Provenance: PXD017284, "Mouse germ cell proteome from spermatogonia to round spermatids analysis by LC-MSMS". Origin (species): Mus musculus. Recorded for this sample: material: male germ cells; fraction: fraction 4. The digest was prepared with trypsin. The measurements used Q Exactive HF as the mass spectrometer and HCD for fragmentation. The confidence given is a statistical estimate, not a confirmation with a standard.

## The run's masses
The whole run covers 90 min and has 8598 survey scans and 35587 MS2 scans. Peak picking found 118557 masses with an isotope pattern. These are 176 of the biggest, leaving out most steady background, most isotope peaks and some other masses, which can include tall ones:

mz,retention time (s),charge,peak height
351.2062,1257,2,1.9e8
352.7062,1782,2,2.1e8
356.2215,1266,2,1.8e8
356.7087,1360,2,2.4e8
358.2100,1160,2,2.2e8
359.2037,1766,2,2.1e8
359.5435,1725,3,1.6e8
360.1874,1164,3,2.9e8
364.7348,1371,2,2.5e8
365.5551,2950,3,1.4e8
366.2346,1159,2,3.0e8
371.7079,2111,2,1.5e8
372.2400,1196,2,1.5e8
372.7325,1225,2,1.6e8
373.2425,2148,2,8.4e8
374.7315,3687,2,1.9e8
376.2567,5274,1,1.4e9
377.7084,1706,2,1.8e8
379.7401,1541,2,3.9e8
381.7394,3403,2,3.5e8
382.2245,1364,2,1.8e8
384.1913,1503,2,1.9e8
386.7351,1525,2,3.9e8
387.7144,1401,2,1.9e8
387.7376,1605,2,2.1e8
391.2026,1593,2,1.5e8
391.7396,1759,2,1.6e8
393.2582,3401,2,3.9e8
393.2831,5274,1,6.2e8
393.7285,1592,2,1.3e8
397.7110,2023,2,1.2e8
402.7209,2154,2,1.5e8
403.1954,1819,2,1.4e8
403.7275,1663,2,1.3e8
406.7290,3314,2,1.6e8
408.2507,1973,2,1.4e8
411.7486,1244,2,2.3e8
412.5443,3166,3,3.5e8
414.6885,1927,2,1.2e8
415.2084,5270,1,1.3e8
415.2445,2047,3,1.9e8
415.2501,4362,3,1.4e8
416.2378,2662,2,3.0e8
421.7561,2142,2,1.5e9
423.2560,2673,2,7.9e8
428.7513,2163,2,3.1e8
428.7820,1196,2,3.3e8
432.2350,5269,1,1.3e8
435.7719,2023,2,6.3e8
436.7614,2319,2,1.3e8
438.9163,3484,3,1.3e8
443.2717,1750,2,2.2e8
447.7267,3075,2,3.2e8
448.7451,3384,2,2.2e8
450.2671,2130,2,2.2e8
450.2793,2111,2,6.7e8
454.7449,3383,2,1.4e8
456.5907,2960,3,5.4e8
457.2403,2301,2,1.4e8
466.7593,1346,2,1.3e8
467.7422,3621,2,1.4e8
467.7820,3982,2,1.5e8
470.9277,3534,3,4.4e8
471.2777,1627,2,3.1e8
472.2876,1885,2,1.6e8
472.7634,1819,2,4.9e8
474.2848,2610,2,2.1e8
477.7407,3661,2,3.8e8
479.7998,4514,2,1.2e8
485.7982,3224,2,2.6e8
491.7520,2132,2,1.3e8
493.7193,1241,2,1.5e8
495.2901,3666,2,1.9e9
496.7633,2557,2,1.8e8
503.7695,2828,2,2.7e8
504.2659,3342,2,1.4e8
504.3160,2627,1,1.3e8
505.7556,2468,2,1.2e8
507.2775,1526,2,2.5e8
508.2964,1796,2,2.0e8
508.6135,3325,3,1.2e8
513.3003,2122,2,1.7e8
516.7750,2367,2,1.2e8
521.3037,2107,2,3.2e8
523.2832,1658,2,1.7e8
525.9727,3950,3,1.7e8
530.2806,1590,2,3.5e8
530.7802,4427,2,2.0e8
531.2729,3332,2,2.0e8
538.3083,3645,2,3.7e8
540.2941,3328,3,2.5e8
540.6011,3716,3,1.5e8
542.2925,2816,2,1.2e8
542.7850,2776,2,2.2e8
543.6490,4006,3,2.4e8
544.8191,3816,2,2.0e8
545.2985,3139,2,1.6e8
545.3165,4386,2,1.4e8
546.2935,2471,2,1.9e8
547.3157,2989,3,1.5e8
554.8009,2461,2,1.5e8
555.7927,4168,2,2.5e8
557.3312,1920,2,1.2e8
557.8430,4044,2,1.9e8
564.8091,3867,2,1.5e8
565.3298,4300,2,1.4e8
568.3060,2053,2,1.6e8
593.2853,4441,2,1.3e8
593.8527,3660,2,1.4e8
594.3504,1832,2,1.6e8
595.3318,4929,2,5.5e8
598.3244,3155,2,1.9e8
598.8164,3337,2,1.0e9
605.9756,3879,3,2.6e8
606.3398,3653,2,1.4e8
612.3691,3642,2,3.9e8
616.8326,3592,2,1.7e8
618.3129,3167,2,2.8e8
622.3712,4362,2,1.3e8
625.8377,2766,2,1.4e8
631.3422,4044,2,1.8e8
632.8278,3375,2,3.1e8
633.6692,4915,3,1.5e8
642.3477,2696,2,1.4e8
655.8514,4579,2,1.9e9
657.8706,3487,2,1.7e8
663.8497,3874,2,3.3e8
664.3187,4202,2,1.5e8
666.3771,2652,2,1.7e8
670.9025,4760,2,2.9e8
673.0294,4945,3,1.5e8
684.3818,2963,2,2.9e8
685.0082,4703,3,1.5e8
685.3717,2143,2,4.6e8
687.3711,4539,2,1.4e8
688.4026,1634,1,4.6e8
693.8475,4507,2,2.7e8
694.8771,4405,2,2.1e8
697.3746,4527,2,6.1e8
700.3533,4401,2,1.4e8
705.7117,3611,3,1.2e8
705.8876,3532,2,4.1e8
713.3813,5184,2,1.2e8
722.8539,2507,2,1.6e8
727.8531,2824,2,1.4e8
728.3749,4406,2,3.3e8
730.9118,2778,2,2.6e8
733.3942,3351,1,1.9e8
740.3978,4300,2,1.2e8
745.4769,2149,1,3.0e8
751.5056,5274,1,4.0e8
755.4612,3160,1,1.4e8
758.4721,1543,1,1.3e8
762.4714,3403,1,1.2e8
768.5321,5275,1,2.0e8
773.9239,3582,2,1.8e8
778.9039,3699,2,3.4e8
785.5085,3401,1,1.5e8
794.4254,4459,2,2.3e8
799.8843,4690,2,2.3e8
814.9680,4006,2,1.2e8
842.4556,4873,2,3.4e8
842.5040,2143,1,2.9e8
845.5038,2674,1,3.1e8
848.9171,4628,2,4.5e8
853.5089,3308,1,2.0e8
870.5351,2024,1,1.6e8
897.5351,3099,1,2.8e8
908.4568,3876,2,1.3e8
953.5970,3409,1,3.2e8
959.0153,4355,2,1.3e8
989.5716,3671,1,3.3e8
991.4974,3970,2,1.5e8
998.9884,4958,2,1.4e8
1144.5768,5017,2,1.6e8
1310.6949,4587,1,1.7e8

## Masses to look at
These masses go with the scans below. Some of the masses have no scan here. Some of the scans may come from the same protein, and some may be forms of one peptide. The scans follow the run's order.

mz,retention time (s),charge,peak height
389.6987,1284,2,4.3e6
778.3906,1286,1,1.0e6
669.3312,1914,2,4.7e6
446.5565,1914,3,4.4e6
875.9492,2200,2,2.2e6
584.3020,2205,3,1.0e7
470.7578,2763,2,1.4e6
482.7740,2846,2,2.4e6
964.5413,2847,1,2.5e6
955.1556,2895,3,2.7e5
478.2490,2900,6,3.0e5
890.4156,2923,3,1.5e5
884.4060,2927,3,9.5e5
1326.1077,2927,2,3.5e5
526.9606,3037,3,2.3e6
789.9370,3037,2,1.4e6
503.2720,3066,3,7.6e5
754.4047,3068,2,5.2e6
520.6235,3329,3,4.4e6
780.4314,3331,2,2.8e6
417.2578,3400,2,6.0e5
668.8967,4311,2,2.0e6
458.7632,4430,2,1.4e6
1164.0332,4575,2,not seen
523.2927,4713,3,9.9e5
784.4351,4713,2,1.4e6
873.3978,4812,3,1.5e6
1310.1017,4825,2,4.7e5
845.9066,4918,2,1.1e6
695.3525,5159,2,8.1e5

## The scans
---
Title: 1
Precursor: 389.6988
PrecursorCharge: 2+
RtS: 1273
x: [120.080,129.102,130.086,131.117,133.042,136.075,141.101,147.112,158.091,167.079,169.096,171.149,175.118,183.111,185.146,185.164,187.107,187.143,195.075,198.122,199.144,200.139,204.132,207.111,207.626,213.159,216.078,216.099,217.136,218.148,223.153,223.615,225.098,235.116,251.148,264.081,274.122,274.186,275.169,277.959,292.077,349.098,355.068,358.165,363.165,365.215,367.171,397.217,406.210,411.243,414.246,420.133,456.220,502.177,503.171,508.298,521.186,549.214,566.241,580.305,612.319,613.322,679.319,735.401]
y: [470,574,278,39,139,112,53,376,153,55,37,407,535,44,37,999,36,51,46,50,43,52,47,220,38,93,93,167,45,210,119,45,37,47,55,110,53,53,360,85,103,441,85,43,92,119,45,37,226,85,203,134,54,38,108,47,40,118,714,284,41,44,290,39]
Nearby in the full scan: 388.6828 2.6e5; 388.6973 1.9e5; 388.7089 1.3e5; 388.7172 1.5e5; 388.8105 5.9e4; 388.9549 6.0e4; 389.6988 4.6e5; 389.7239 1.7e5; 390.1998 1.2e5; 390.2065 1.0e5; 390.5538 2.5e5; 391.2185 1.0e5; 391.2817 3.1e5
Annotation: y(1) +K 147.112, y(2) +A 218.148, y(3) +G 275.169, y(4) +M 406.210, y(5) +C[+57.0215] 566.241, y(6) +I 679.319, b(2) +VI 213.159, y(1)-H2O 129.102, y(1)-NH3 130.086, y(2)-H2O 200.139, y(5)-NH3 549.214, a(2) 185.164, int(C[+57.0215]MG) 349.098, int(C[+57.0215]MGA) 420.133, C(cam) immonium 133.042
Potential peptides: {"VIC[+57.0215]MGAK": 0.99}

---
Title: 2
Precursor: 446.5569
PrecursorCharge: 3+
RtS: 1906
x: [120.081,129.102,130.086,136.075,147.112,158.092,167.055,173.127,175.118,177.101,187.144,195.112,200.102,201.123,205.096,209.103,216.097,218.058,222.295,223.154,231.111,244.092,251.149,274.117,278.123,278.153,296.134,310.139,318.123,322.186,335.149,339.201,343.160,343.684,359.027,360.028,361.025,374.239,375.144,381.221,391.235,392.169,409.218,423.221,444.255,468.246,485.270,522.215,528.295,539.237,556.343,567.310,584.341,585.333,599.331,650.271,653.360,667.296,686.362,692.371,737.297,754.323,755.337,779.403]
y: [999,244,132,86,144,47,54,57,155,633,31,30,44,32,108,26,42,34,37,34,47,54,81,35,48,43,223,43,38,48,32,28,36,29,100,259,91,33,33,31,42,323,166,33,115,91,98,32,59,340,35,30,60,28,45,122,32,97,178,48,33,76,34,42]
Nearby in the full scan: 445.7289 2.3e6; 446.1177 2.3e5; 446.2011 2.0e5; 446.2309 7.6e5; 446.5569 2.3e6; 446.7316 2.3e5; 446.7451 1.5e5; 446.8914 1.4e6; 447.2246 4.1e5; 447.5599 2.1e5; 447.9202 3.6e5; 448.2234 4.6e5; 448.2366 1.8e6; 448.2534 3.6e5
Annotation: y(1) +R 175.118, y(2) +C[+57.0215] 335.149, y(3) +G 392.169, y(4) +F 539.237, y(5) +Q 667.296, y(6) +S 754.323, b(4) 485.270, b(5) +V 584.341, y(1)-NH3 158.092, y(2)-NH3 318.123, y(3)-NH3 375.144, y(4)-NH3 522.215, y(5)-NH3 650.271, y(6)-NH3 737.297, b(3)-H2O 339.201, b(4)-NH3 468.246, b(5)-NH3 567.310, b(6)-H2O 653.360, a(5) 556.343, int(FG-CO) 177.101, int(FG) 205.096, int(SQ) 216.097, int(GC[+57.0215]) 218.058, int(DQ) 244.092, int(DQV) 343.160, F immonium 120.081
Potential peptides: {"KLDQVSQFGC[+57.0215]R": 0.99}

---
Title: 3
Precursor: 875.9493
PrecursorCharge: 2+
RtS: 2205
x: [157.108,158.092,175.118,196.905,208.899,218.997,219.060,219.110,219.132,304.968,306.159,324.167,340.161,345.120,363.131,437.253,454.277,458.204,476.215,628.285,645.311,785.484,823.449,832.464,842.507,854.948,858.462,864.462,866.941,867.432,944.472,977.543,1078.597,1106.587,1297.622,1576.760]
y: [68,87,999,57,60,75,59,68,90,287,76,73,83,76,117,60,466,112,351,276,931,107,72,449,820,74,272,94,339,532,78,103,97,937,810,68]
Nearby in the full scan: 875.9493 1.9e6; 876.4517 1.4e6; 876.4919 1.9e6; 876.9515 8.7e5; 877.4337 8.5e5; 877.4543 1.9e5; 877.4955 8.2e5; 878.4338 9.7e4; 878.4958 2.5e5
Annotation: y(1) +R 175.118, y(2) +M 306.159, y(5) +PQN 645.311, y(8) +GIE 944.472, y(12) 1297.622, b(4) 454.277, b(9) 864.462, b(10) +I 977.543, b(11) +E 1106.587, b(15) 1576.760, y(1)-H2O 157.108, y(1)-NH3 158.092, y(5)-NH3 628.285, b(4)-NH3 437.253, a(11) 1078.597, precursor-H2O++ 866.941, precursor-NH3++ 867.432, int(PQN) 340.161
Potential peptides: {"LPSRPGAQGIEPQNMR": 0.90}

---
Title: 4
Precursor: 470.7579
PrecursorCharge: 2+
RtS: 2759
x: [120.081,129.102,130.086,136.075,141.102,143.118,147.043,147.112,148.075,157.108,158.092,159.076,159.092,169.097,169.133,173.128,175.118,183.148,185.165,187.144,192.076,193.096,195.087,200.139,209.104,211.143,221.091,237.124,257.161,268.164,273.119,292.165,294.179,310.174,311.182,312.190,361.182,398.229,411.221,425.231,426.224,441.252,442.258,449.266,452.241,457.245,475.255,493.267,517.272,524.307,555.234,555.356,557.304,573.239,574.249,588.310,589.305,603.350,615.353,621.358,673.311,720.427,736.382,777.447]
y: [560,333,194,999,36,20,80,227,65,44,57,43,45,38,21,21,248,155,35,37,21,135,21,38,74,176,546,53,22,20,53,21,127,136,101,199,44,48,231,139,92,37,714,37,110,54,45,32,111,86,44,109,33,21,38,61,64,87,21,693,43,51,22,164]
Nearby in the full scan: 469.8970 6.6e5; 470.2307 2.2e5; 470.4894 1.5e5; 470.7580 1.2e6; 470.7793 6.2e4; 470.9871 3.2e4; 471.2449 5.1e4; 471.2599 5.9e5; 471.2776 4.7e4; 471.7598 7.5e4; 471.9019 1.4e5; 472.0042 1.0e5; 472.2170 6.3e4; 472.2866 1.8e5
Annotation: y(1) +K 147.112, y(2) +Y 310.174, y(3) +T 411.221, y(4) +L 524.307, y(5) +P 621.358, y(5)++ 311.182, y(6) +V 720.427, y(7) +G 777.447, b(2) +YG 221.091, y(1)-H2O 129.102, y(1)-NH3 130.086, y(5)-H2O 603.350, a(2) 193.096, a(3) 292.165, int(PL-CO) 183.148, int(PL) 211.143, int(PLT-H2O) 294.179, int(PLT) 312.190, int(PLTY) 475.255, Y immonium 136.075
Potential peptides: {"YGVPLTYK": 0.99}

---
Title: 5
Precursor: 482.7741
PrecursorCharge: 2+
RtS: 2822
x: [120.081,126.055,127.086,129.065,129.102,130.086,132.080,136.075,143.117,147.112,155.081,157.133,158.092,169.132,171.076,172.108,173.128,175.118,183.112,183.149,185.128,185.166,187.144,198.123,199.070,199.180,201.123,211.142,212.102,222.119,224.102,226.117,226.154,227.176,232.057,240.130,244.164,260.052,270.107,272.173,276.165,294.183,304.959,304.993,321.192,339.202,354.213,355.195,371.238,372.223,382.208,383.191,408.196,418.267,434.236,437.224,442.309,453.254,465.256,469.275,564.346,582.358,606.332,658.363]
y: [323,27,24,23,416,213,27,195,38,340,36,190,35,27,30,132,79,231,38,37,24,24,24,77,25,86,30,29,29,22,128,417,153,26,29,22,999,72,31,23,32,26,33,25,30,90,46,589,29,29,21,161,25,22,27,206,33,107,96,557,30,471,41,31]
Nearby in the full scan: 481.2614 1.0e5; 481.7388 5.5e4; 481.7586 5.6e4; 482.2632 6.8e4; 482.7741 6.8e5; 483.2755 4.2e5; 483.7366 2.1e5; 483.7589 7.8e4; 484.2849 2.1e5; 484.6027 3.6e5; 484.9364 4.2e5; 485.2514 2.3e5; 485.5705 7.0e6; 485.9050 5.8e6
Annotation: y(1) +K 147.112, y(2) +P 244.164, y(3) +Q 372.223, y(4) +P 469.275, y(5) +L 582.358, b(2) +[-17.0265]-QS 199.070, b(3) +A 270.107, b(4) +I 383.191, y(1)-H2O 129.102, y(1)-NH3 130.086, y(2)-H2O 226.154, y(3)-H2O 354.213, y(3)-NH3 355.195, a(2) 171.076, int(AI-CO) 157.133, int(LP-CO) 183.149, int(AI) 185.128, int(PQ-CO) 198.123, int(IL-CO) 199.180, int(LP) 211.142, int(PQ) 226.117, int(IL) 227.176, int(LPQ) 339.202
Potential peptides: {"[-17.0265]-QSAILPQPK": 0.99}

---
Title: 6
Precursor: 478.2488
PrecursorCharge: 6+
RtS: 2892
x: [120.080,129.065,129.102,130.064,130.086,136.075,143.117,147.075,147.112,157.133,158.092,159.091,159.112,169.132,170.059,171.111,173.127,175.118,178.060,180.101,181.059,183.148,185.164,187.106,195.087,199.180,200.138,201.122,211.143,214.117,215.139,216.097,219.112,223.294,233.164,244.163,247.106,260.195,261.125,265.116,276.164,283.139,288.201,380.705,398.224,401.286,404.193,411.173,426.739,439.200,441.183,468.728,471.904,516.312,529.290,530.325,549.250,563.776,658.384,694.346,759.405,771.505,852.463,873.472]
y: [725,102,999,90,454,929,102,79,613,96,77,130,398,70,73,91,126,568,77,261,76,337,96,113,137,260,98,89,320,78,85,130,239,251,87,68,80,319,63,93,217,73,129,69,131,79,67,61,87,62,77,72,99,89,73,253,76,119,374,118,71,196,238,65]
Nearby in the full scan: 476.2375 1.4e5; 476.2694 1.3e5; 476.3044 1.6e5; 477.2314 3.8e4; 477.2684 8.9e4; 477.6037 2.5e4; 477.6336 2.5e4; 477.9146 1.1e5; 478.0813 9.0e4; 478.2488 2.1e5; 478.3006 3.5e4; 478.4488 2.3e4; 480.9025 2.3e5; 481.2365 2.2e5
Annotation: y(1) +R 175.118, y(2) +L 288.201, y(3) +L 401.286, y(4) +E 530.325, y(5) +Q 658.384, y(6)++ +H 398.224, y(7) +G 852.463, y(7)++ 426.739, b(2) +SQ 216.097, y(1)-NH3 158.092, y(9)-H2O++ 563.776, Y immonium 136.075
Potential peptides: {"SQQTYHSQHGKPLLLEYGHQELLR isolated at M+2": 0.90}

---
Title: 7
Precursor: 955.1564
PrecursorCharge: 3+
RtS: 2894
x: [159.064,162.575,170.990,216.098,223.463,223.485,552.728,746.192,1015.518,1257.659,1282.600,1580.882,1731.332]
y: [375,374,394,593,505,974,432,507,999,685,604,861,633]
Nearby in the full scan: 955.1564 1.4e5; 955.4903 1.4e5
Annotation: y(10) 1257.659, y(13) +PLL 1580.882, b(2) +SQ 216.098, b(11) 1282.600
Potential peptides: {"SQQTYHSQHGKPLLLEYGHQELLR isolated at M+1": 0.60, "other": 0.40}

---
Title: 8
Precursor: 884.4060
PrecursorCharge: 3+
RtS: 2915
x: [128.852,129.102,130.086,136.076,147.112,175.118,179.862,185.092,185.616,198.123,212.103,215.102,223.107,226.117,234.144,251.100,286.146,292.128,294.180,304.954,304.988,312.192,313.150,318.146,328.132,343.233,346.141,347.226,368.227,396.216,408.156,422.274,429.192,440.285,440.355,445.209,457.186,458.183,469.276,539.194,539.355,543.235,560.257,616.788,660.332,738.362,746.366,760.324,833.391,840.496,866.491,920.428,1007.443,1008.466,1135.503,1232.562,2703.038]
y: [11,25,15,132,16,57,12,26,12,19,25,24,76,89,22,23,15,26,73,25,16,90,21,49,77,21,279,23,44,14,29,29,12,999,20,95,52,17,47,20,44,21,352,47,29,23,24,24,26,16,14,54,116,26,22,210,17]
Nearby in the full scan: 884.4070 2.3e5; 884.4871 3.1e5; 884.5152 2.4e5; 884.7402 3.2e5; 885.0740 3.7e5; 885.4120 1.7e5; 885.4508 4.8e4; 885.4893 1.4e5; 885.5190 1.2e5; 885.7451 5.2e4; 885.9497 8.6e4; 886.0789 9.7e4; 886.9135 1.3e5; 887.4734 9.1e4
Annotation: y(1) +R 175.118, y(4) +PC[+57.0215]Q 560.257, y(6) +SV 746.366, y(7) +S 833.391, y(8) +S 920.428, y(9) +S 1007.443, y(10) +Q 1135.503, y(11) +P 1232.562, y(11)++ 616.788, b(7) 760.324, y(2)-NH3 286.146, y(4)-NH3 543.235, b(2)-H2O 185.092, int(TPN) 313.150, int(PNMN) 457.186, int(PAISYQ) 660.332, Y immonium 136.076
Potential peptides: {"TTTPNMNPAISYQPQSSSSVPC[+57.0215]QR": 0.90}

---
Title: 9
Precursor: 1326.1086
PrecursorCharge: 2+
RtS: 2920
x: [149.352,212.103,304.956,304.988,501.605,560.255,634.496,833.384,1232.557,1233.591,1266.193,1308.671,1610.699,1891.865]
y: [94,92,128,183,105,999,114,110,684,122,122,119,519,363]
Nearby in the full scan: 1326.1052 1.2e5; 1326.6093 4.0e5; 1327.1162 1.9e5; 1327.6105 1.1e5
The same neutral mass as scan 8, in a different charge state and at about the same time. Recurring here: scan 8's y(4), y(7) and y(11).
Annotation: y(4) 560.255, y(7) +SSV 833.384, y(11) 1232.557, y(14) +SYQ 1610.699, y(17) +PAI 1891.865
Potential peptides: {"TTTPNMNPAISYQPQSSSSVPC[+57.0215]QR": 0.60, "other": 0.40}

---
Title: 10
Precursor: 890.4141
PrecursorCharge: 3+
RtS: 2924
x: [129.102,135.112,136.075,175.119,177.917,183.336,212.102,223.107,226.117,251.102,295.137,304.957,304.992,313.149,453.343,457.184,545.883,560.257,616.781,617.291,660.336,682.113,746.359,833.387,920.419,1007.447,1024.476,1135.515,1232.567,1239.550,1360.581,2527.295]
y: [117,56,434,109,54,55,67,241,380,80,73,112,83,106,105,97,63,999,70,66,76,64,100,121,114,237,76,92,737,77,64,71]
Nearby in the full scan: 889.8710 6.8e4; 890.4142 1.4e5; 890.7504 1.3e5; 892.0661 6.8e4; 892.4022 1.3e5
Annotation: y(1) +R 175.119, y(4) +PC[+57.0215]Q 560.257, y(6) +SV 746.359, y(7) +S 833.387, y(8) +S 920.419, y(9) +S 1007.447, y(10) +Q 1135.515, y(11) +P 1232.567, y(11)++ 616.781, int(PN) 212.102, int(SY-CO) 223.107, int(QP) 226.117, int(SY) 251.102, int(TPN-H2O) 295.137, int(TPN) 313.149, Y immonium 136.075
Potential peptides: {"TTTPNM[+15.9949]NPAISYQPQSSSSVPC[+57.0215]QR isolated at M+2": 0.80, "other": 0.20}

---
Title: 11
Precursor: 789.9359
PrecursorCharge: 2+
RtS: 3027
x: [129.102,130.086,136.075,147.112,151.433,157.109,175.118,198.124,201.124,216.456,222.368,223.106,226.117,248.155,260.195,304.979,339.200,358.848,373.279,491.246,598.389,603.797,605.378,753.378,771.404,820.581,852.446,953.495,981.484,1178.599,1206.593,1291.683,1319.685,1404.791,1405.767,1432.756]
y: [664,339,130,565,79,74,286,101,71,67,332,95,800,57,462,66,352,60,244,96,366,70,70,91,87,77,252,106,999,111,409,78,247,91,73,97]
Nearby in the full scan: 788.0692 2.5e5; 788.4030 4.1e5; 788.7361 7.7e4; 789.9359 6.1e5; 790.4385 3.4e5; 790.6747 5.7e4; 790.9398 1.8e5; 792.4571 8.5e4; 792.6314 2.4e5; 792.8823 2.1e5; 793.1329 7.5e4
Annotation: y(1) +K 147.112, y(2) +L 260.195, y(3) +L 373.279, y(5) +PQ 598.389, b(6) 753.378, b(7) +V 852.446, b(8) +E 981.484, b(8)++ 491.246, b(10) +PQ 1206.593, b(10)++ 603.797, b(11) +L 1319.685, b(12) +L 1432.756, y(1)-H2O 129.102, y(1)-NH3 130.086, a(8) 953.495, a(10) 1178.599, a(11) 1291.683, int(PQ-CO) 198.124, int(PQ) 226.117, int(PQL) 339.200
Potential peptides: {"RPWQGQVEPQLLK": 0.99}

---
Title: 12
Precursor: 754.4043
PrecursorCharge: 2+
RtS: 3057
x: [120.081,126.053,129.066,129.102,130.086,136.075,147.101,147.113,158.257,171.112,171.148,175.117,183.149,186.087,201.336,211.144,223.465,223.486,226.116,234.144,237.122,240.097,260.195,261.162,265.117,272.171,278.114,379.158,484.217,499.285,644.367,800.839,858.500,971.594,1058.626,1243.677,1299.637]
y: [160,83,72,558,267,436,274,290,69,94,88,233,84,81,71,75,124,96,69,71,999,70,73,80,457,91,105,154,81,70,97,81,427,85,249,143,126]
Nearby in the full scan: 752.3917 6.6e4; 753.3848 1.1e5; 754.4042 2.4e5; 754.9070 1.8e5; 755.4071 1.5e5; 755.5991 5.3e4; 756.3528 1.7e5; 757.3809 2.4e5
Annotation: y(1) +K 147.113, y(2) +L 260.195, y(5) +QQQ 644.367, y(7) +TL 858.500, y(8) +I 971.594, y(9) +S 1058.626, y(11) +NA 1243.677, b(2) +TY 265.117, b(3) +N 379.158, y(1)-H2O 129.102, y(1)-NH3 130.086, y(4)-NH3 499.285, a(2) 237.122, int(NA) 186.087, int(YN) 278.114, Y immonium 136.075
Potential peptides: {"TYNASITLQQQLK": 0.99}

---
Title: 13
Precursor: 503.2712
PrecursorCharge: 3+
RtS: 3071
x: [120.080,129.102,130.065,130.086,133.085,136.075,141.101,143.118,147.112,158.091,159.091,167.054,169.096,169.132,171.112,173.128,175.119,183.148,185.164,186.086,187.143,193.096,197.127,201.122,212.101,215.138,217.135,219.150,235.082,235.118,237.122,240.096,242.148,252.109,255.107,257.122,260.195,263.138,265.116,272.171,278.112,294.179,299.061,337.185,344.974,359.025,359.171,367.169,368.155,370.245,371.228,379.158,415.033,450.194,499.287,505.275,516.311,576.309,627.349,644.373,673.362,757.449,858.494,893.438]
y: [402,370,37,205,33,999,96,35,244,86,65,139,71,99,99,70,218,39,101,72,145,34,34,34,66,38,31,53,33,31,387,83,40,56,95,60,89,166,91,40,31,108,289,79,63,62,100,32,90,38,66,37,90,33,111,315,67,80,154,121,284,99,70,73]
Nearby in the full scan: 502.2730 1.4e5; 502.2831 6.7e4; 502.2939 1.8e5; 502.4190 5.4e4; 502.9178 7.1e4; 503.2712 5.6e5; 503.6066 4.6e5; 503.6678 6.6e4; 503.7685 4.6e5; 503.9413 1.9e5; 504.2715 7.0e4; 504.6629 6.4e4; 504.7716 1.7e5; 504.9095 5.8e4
The same neutral mass as scan 12, at another charge and at about the same time. The peaks in common include that scan's b(2), b(3), y(1), y(2), y(5) and y(7).
Annotation: y(1) +K 147.112, y(2) +L 260.195, y(4) +QQ 516.311, y(5) +Q 644.373, y(6) +L 757.449, y(7) +T 858.494, b(2) +TY 265.116, b(3) +N 379.158, b(4) +A 450.194, y(1)-H2O 129.102, y(1)-NH3 130.086, y(3)-H2O 370.245, y(3)-NH3 371.228, y(4)-NH3 499.287, y(5)-NH3 627.349, a(2) 237.122, Y immonium 136.075
Potential peptides: {"TYNASITLQQQLK": 0.99}

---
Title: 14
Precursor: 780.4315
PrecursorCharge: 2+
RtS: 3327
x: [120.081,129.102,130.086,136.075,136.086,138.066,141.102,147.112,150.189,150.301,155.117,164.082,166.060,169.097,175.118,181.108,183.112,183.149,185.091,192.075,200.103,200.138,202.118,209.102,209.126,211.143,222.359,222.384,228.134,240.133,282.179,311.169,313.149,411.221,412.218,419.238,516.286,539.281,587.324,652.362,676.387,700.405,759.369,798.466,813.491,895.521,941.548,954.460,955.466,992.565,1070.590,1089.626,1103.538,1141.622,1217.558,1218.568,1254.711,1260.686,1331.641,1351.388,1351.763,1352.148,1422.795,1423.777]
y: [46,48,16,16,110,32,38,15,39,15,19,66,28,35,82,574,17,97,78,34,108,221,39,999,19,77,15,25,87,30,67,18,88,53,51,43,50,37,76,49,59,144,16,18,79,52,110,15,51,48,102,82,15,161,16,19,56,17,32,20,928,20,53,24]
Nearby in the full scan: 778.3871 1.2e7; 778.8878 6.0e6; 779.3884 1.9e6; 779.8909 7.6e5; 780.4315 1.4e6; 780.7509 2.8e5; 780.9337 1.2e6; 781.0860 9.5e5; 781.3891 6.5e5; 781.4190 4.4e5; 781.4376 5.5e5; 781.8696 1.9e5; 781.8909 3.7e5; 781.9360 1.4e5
Annotation: y(1) +R 175.118, y(5) 516.286, y(6) +A 587.324, y(7) +L 700.405, y(8) +I 813.491, y(9) +Q 941.548, y(10) +E 1070.590, y(11) +A 1141.622, y(12) +L 1254.711, y(13) +P 1351.763, y(13)++ 676.387, y(14) +A 1422.795, b(2) +HA 209.102, b(4) +PL 419.238, a(2) 181.108, int(AP-CO) 141.102, int(AP) 169.097, int(PL-CO) 183.149, int(PL) 211.143, int(APL) 282.179, int(PLAE) 411.221, int(PLAEQ) 539.281, int(PLAEQI) 652.362
Potential peptides: {"HAPLAEQILAGNAVR": 0.99}

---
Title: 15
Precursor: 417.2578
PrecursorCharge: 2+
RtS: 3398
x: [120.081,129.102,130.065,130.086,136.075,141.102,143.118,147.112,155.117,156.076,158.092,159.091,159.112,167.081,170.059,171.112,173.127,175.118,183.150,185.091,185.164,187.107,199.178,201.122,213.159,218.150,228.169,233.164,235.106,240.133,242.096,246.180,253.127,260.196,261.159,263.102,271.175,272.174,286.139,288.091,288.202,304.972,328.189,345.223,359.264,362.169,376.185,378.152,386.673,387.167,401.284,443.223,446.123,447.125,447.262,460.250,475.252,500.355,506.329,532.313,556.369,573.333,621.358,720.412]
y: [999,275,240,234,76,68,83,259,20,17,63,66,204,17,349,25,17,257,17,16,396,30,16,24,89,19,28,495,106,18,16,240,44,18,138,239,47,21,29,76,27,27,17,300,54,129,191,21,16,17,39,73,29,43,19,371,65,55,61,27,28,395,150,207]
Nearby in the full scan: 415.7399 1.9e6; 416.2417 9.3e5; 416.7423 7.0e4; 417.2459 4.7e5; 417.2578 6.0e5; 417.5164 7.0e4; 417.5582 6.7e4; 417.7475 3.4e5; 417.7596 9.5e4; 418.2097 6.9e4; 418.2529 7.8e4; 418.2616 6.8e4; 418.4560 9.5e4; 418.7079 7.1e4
Annotation: y(1) +K 147.112, y(2) +V 246.180, y(3) +I 359.264, y(4) +F 506.329, y(5) +D 621.358, b(2) +LV 213.159, b(3) +D 328.189, b(4) +F 475.252, y(1)-H2O 129.102, y(1)-NH3 130.086, y(2)-H2O 228.169, a(2) 185.164, int(VDF) 362.169, int(DFI) 376.185, F immonium 120.081
Potential peptides: {"LVDFIVK": 0.95}

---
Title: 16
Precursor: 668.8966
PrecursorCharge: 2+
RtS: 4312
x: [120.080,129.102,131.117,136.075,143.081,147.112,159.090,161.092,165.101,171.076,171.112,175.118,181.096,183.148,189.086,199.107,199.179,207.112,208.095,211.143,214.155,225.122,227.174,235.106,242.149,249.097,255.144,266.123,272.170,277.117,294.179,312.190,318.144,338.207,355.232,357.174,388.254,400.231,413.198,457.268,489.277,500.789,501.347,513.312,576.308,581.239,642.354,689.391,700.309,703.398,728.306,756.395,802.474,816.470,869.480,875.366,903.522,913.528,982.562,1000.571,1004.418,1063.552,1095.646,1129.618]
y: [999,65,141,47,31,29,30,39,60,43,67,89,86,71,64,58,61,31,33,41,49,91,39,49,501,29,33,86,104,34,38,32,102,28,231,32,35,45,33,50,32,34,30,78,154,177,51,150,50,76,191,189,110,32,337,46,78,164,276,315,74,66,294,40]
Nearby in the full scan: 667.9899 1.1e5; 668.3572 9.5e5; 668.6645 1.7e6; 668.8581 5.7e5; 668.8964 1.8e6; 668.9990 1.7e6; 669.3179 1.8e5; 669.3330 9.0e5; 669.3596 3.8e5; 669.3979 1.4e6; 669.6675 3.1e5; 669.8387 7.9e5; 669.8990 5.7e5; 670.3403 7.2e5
Annotation: y(1) +R 175.118, y(2) +P 272.170, y(3) +Q 400.231, y(4) +I 513.312, y(5) +E 642.354, y(6) +N 756.395, y(7) +L 869.480, y(8) +I 982.562, y(9) +L 1095.646, b(2) +LQ 242.149, b(3) +L 355.232, y(2)-NH3 255.144, b(2)-NH3 225.122, b(3)-NH3 338.207, a(2) 214.155, int(LNE) 357.174
Potential peptides: {"LQLILNEIQPR": 0.99}
Further peaks fit a co-eluting peptide: HQSGGNFFEPTLLSNVTR (3+, m/z 668.67): b(2) 266.123, y(4) 489.277, y(5) 576.308, b(6) 581.239, y(6) 689.391, b(7) 728.306, y(7) 802.474, y(8) 903.522, y(9) 1000.571, b(9) 1004.418, y(10) 1129.618

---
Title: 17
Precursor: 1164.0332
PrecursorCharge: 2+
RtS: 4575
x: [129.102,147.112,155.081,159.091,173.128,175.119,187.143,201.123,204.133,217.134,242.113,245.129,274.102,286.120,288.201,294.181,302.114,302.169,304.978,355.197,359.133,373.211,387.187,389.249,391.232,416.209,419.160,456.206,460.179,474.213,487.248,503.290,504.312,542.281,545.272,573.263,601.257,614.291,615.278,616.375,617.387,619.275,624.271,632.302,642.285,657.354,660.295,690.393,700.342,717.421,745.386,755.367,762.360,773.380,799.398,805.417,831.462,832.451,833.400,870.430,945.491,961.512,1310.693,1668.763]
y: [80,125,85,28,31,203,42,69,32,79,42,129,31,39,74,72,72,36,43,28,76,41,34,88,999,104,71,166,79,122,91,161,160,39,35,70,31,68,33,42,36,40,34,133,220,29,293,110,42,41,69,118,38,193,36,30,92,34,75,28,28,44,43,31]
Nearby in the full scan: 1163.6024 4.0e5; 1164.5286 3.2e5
Annotation: nothing assigned
Potential peptides: unidentified

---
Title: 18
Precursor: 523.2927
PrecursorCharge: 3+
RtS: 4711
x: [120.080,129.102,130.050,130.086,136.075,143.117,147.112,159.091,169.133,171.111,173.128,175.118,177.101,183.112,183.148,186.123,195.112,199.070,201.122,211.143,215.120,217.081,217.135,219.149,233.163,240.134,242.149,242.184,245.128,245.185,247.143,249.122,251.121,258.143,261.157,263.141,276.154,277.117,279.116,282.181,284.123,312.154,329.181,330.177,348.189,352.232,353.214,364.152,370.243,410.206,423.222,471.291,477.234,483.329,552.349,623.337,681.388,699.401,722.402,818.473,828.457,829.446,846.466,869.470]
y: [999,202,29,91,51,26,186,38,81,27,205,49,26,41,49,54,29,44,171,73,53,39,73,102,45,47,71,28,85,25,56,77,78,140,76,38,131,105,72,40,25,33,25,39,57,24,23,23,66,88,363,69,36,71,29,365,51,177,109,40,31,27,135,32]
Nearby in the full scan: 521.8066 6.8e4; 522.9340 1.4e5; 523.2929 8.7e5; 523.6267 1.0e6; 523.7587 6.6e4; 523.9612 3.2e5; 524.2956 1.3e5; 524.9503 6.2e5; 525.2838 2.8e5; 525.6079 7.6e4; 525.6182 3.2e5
Annotation: y(1) +K 147.112, y(2) +E 276.154, y(3) +F 423.222, y(5) +TV 623.337, y(6) +V 722.402, y(7) +F 869.470, b(2) +KL 242.184, b(3) +Q 370.243, b(4) +L 483.329, b(6) +SE 699.401, b(7) +F 846.466, y(1)-H2O 129.102, y(1)-NH3 130.086, y(2)-H2O 258.143, b(3)-H2O 352.232, b(3)-NH3 353.214, b(4)-H2O++ 233.163, b(5)-H2O 552.349, b(6)-H2O 681.388, b(7)-H2O 828.457, b(7)-NH3 829.446, a(7) 818.473, int(LS-CO) 173.128, int(LS-H2O) 183.112, int(SE-H2O) 199.070, int(LS) 201.122, int(SE) 217.081, int(FV-CO) 219.149, int(LQ) 242.149, int(FV) 247.143, int(EF-CO) 249.122, int(EF) 277.117, int(QLS) 329.181, int(FVT-H2O) 330.177, int(FVT) 348.189, int(LSEF) 477.234, F immonium 120.080
Potential peptides: {"KLQLSEFVTVFEK": 0.99}

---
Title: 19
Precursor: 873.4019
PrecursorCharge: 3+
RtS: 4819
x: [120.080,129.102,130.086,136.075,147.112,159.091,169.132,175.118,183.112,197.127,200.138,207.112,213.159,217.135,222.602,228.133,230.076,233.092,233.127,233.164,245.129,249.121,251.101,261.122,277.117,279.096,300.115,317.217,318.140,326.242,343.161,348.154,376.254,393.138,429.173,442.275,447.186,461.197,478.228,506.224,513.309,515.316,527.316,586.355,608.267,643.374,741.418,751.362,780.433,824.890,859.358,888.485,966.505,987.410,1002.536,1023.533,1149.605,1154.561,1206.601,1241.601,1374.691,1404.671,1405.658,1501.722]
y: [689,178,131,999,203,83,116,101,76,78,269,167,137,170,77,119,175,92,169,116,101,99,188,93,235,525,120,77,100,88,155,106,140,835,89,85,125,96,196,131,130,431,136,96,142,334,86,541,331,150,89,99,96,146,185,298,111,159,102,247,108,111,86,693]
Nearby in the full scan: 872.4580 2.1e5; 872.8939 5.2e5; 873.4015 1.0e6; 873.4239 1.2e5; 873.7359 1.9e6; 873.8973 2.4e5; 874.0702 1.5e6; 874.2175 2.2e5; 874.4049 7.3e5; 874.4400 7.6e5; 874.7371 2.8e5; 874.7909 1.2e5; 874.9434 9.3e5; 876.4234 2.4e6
Annotation: y(1) +K 147.112, y(3) +GL 317.217, y(5) +PT 515.316, y(6) +A 586.355, y(7) +G 643.374, y(8) +H 780.433, y(9) +W 966.505, y(10) +G 1023.533, y(12) +SM 1241.601, y(13) +Y 1404.671, y(14) +P 1501.722, y(14)++ 751.362, y(15)++ +F 824.890, b(2) +YD 279.096, b(3) +N 393.138, b(4) +L 506.224, y(1)-H2O 129.102, y(1)-NH3 130.086, a(2) 251.101, a(4) 478.228, int(NL-CO) 200.138, int(NL) 228.133, int(DN) 230.076, int(PY-CO) 233.127, int(FP) 245.129, int(FE-CO) 249.121, int(PY) 261.122, int(FE) 277.117, int(DNL) 343.161, int(PYS) 348.154, F immonium 120.080, Y immonium 136.075, W immonium 159.091
Potential peptides: {"YDNLFETSFPYSMGWHGAPTGLK": 0.99}

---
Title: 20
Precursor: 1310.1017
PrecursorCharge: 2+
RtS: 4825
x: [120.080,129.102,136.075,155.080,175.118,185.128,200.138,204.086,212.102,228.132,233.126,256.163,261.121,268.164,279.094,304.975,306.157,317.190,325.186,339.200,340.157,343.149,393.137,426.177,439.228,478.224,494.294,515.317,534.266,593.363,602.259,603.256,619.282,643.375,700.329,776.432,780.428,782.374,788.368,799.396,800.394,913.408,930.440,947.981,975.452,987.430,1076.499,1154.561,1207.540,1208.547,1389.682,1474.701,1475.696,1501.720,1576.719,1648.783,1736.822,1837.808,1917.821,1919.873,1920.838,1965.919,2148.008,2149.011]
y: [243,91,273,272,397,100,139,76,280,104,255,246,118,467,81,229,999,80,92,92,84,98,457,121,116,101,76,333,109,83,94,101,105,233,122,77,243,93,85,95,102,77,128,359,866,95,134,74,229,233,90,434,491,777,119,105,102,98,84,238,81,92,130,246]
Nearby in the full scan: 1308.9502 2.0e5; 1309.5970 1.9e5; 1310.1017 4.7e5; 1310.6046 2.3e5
Annotation: y(5) 515.317, y(7) +GA 643.375, y(8) +H 780.428, y(11) +MGW 1154.561, y(14) +PYS 1501.720, y(15) +F 1648.783, y(18) +ETS 1965.919, b(2) +YD 279.094, b(3) +N 393.137, y(1)-H2O 129.102, F immonium 120.080, Y immonium 136.075
Potential peptides: {"YDNLFETSFPYSMGWHGAPTGLK isolated at M+1": 0.90}

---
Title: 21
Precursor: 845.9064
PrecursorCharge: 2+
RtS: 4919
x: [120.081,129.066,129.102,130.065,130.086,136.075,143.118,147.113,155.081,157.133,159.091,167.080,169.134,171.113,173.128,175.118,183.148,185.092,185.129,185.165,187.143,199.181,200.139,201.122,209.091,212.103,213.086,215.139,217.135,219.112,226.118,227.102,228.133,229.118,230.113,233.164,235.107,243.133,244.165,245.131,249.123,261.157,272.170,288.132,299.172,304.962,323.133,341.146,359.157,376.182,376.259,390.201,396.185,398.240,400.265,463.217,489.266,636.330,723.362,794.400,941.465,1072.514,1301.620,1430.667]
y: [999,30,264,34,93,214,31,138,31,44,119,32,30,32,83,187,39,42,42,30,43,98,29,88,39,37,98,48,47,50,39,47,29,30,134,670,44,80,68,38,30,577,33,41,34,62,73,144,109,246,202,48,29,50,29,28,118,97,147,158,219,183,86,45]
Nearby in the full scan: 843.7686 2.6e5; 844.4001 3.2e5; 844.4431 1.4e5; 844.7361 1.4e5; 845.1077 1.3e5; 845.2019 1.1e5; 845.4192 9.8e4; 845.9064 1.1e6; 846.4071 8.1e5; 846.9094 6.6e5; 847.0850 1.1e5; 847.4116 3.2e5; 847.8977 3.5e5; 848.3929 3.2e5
Annotation: y(1) +K 147.113, y(3) +DN 376.182, y(4) +I 489.266, y(5) +F 636.330, y(6) +S 723.362, y(7) +A 794.400, y(8) +F 941.465, y(9) +M 1072.514, y(11) +TQ 1301.620, b(2) +FL 261.157, b(3) +E 390.201, b(12) 1430.667, y(1)-H2O 129.102, y(1)-NH3 130.086, y(3)-NH3 359.157, a(2) 233.164, int(ID-CO) 201.122, int(TQ-H2O) 212.103, int(LE-CO) 215.139, int(FA) 219.112, int(ID) 229.118, int(TQ) 230.113, int(SF) 235.107, int(LE) 243.133, int(SFID) 463.217, F immonium 120.081
Potential peptides: {"FLETQMFASFIDNK": 0.99}

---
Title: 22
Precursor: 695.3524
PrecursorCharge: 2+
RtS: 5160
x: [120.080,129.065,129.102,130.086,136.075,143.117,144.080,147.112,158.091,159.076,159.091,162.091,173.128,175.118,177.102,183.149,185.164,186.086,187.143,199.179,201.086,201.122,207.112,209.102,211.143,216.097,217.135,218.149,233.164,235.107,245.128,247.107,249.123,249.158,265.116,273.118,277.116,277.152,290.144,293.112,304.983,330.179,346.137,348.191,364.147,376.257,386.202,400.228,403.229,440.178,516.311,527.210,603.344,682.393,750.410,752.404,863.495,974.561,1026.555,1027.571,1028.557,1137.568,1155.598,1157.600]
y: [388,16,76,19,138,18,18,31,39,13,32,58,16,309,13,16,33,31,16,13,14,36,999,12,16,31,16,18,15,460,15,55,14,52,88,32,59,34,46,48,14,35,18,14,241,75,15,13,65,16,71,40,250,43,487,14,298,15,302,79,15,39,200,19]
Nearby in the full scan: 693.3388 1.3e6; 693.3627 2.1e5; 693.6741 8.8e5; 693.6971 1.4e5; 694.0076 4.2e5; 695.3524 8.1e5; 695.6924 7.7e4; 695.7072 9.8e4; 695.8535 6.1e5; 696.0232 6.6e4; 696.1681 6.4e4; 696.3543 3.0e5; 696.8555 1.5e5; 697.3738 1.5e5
Annotation: y(1) +R 175.118, y(2) +D 290.144, y(3) +I 403.229, y(4) +L 516.311, y(5) +S 603.344, y(6) +F 750.410, y(7) +L 863.495, y(8) +Y 1026.555, y(9) +E 1155.598, b(2) +SF 235.107, b(3) +E 364.147, b(4) +Y 527.210, y(1)-NH3 158.091, y(2)-NH3 273.118, y(3)-NH3 386.202, b(3)-H2O 346.137, a(2) 207.112, int(SL-CO) 173.128, int(SL) 201.122, int(FE-CO) 249.123, int(YL-CO) 249.158, int(EY-CO) 265.116, int(FE) 277.116, int(YL) 277.152, int(EY) 293.112, int(LFS-H2O) 330.179, int(LFS) 348.191, int(FEY) 440.178, F immonium 120.080, Y immonium 136.075
Potential peptides: {"SFEYLFSLIDR": 0.99}

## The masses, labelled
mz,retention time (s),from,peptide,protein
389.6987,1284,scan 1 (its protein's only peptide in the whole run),VIC[+57.0215]MGAK,Ggct (rests on one peptide)
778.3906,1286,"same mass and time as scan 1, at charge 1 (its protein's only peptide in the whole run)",VIC[+57.0215]MGAK,Ggct (rests on one peptide)
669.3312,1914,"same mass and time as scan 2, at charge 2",KLDQVSQFGC[+57.0215]R,Oga
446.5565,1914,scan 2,KLDQVSQFGC[+57.0215]R,Oga
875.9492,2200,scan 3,LPSRPGAQGIEPQNMR,Gatad2b
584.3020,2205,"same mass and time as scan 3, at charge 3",LPSRPGAQGIEPQNMR,Gatad2b
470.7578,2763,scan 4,YGVPLTYK,Nek1
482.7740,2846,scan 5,[-17.0265]-QSAILPQPK,Set
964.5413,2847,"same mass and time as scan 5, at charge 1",[-17.0265]-QSAILPQPK,Set
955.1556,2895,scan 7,SQQTYHSQHGKPLLLEYGHQELLR isolated at M+1 (uncertain),"Galt, if the peptide is right"
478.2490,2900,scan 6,SQQTYHSQHGKPLLLEYGHQELLR isolated at M+2,Galt
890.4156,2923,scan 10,TTTPNM[+15.9949]NPAISYQPQSSSSVPC[+57.0215]QR isolated at M+2 (uncertain),"Gatad2b, if the peptide is right"
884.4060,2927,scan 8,TTTPNMNPAISYQPQSSSSVPC[+57.0215]QR,Gatad2b
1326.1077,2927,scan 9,TTTPNMNPAISYQPQSSSSVPC[+57.0215]QR (uncertain),"Gatad2b, if the peptide is right"
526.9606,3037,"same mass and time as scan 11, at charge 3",RPWQGQVEPQLLK,Galt
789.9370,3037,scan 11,RPWQGQVEPQLLK,Galt
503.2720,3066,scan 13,TYNASITLQQQLK,Top1
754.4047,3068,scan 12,TYNASITLQQQLK,Top1
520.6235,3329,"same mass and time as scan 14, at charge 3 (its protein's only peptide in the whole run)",HAPLAEQILAGNAVR,Bysl (rests on one peptide)
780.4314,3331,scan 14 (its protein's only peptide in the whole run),HAPLAEQILAGNAVR,Bysl (rests on one peptide)
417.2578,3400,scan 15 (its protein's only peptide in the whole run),LVDFIVK,Pwwp4c (rests on one peptide)
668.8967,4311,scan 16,LQLILNEIQPR,Thada
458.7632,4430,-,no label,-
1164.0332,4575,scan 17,no label,-
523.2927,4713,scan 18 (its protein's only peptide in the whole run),KLQLSEFVTVFEK,Ddhd2 (rests on one peptide)
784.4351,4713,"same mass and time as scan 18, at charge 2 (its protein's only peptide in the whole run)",KLQLSEFVTVFEK,Ddhd2 (rests on one peptide)
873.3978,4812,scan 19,YDNLFETSFPYSMGWHGAPTGLK,Galt
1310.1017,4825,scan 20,YDNLFETSFPYSMGWHGAPTGLK isolated at M+1,Galt
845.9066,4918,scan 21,FLETQMFASFIDNK,Dennd5a
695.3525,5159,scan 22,SFEYLFSLIDR,Kif15

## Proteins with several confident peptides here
- Scans 3 and 8: 2 peptides of Transcriptional repressor p66-beta (Gatad2b, Q8VHR5). These scans cover residues 226-241 and 288-311 of its 594 residues. Scans 9 and 10 may belong here too.
- Scans 6, 11, 19 and 20: 3 peptides of Galactose-1-phosphate uridylyltransferase (Galt, Q03249). These scans cover residues 51-63, 205-228 and 286-308 of its 379 residues. Scan 7 may belong here too.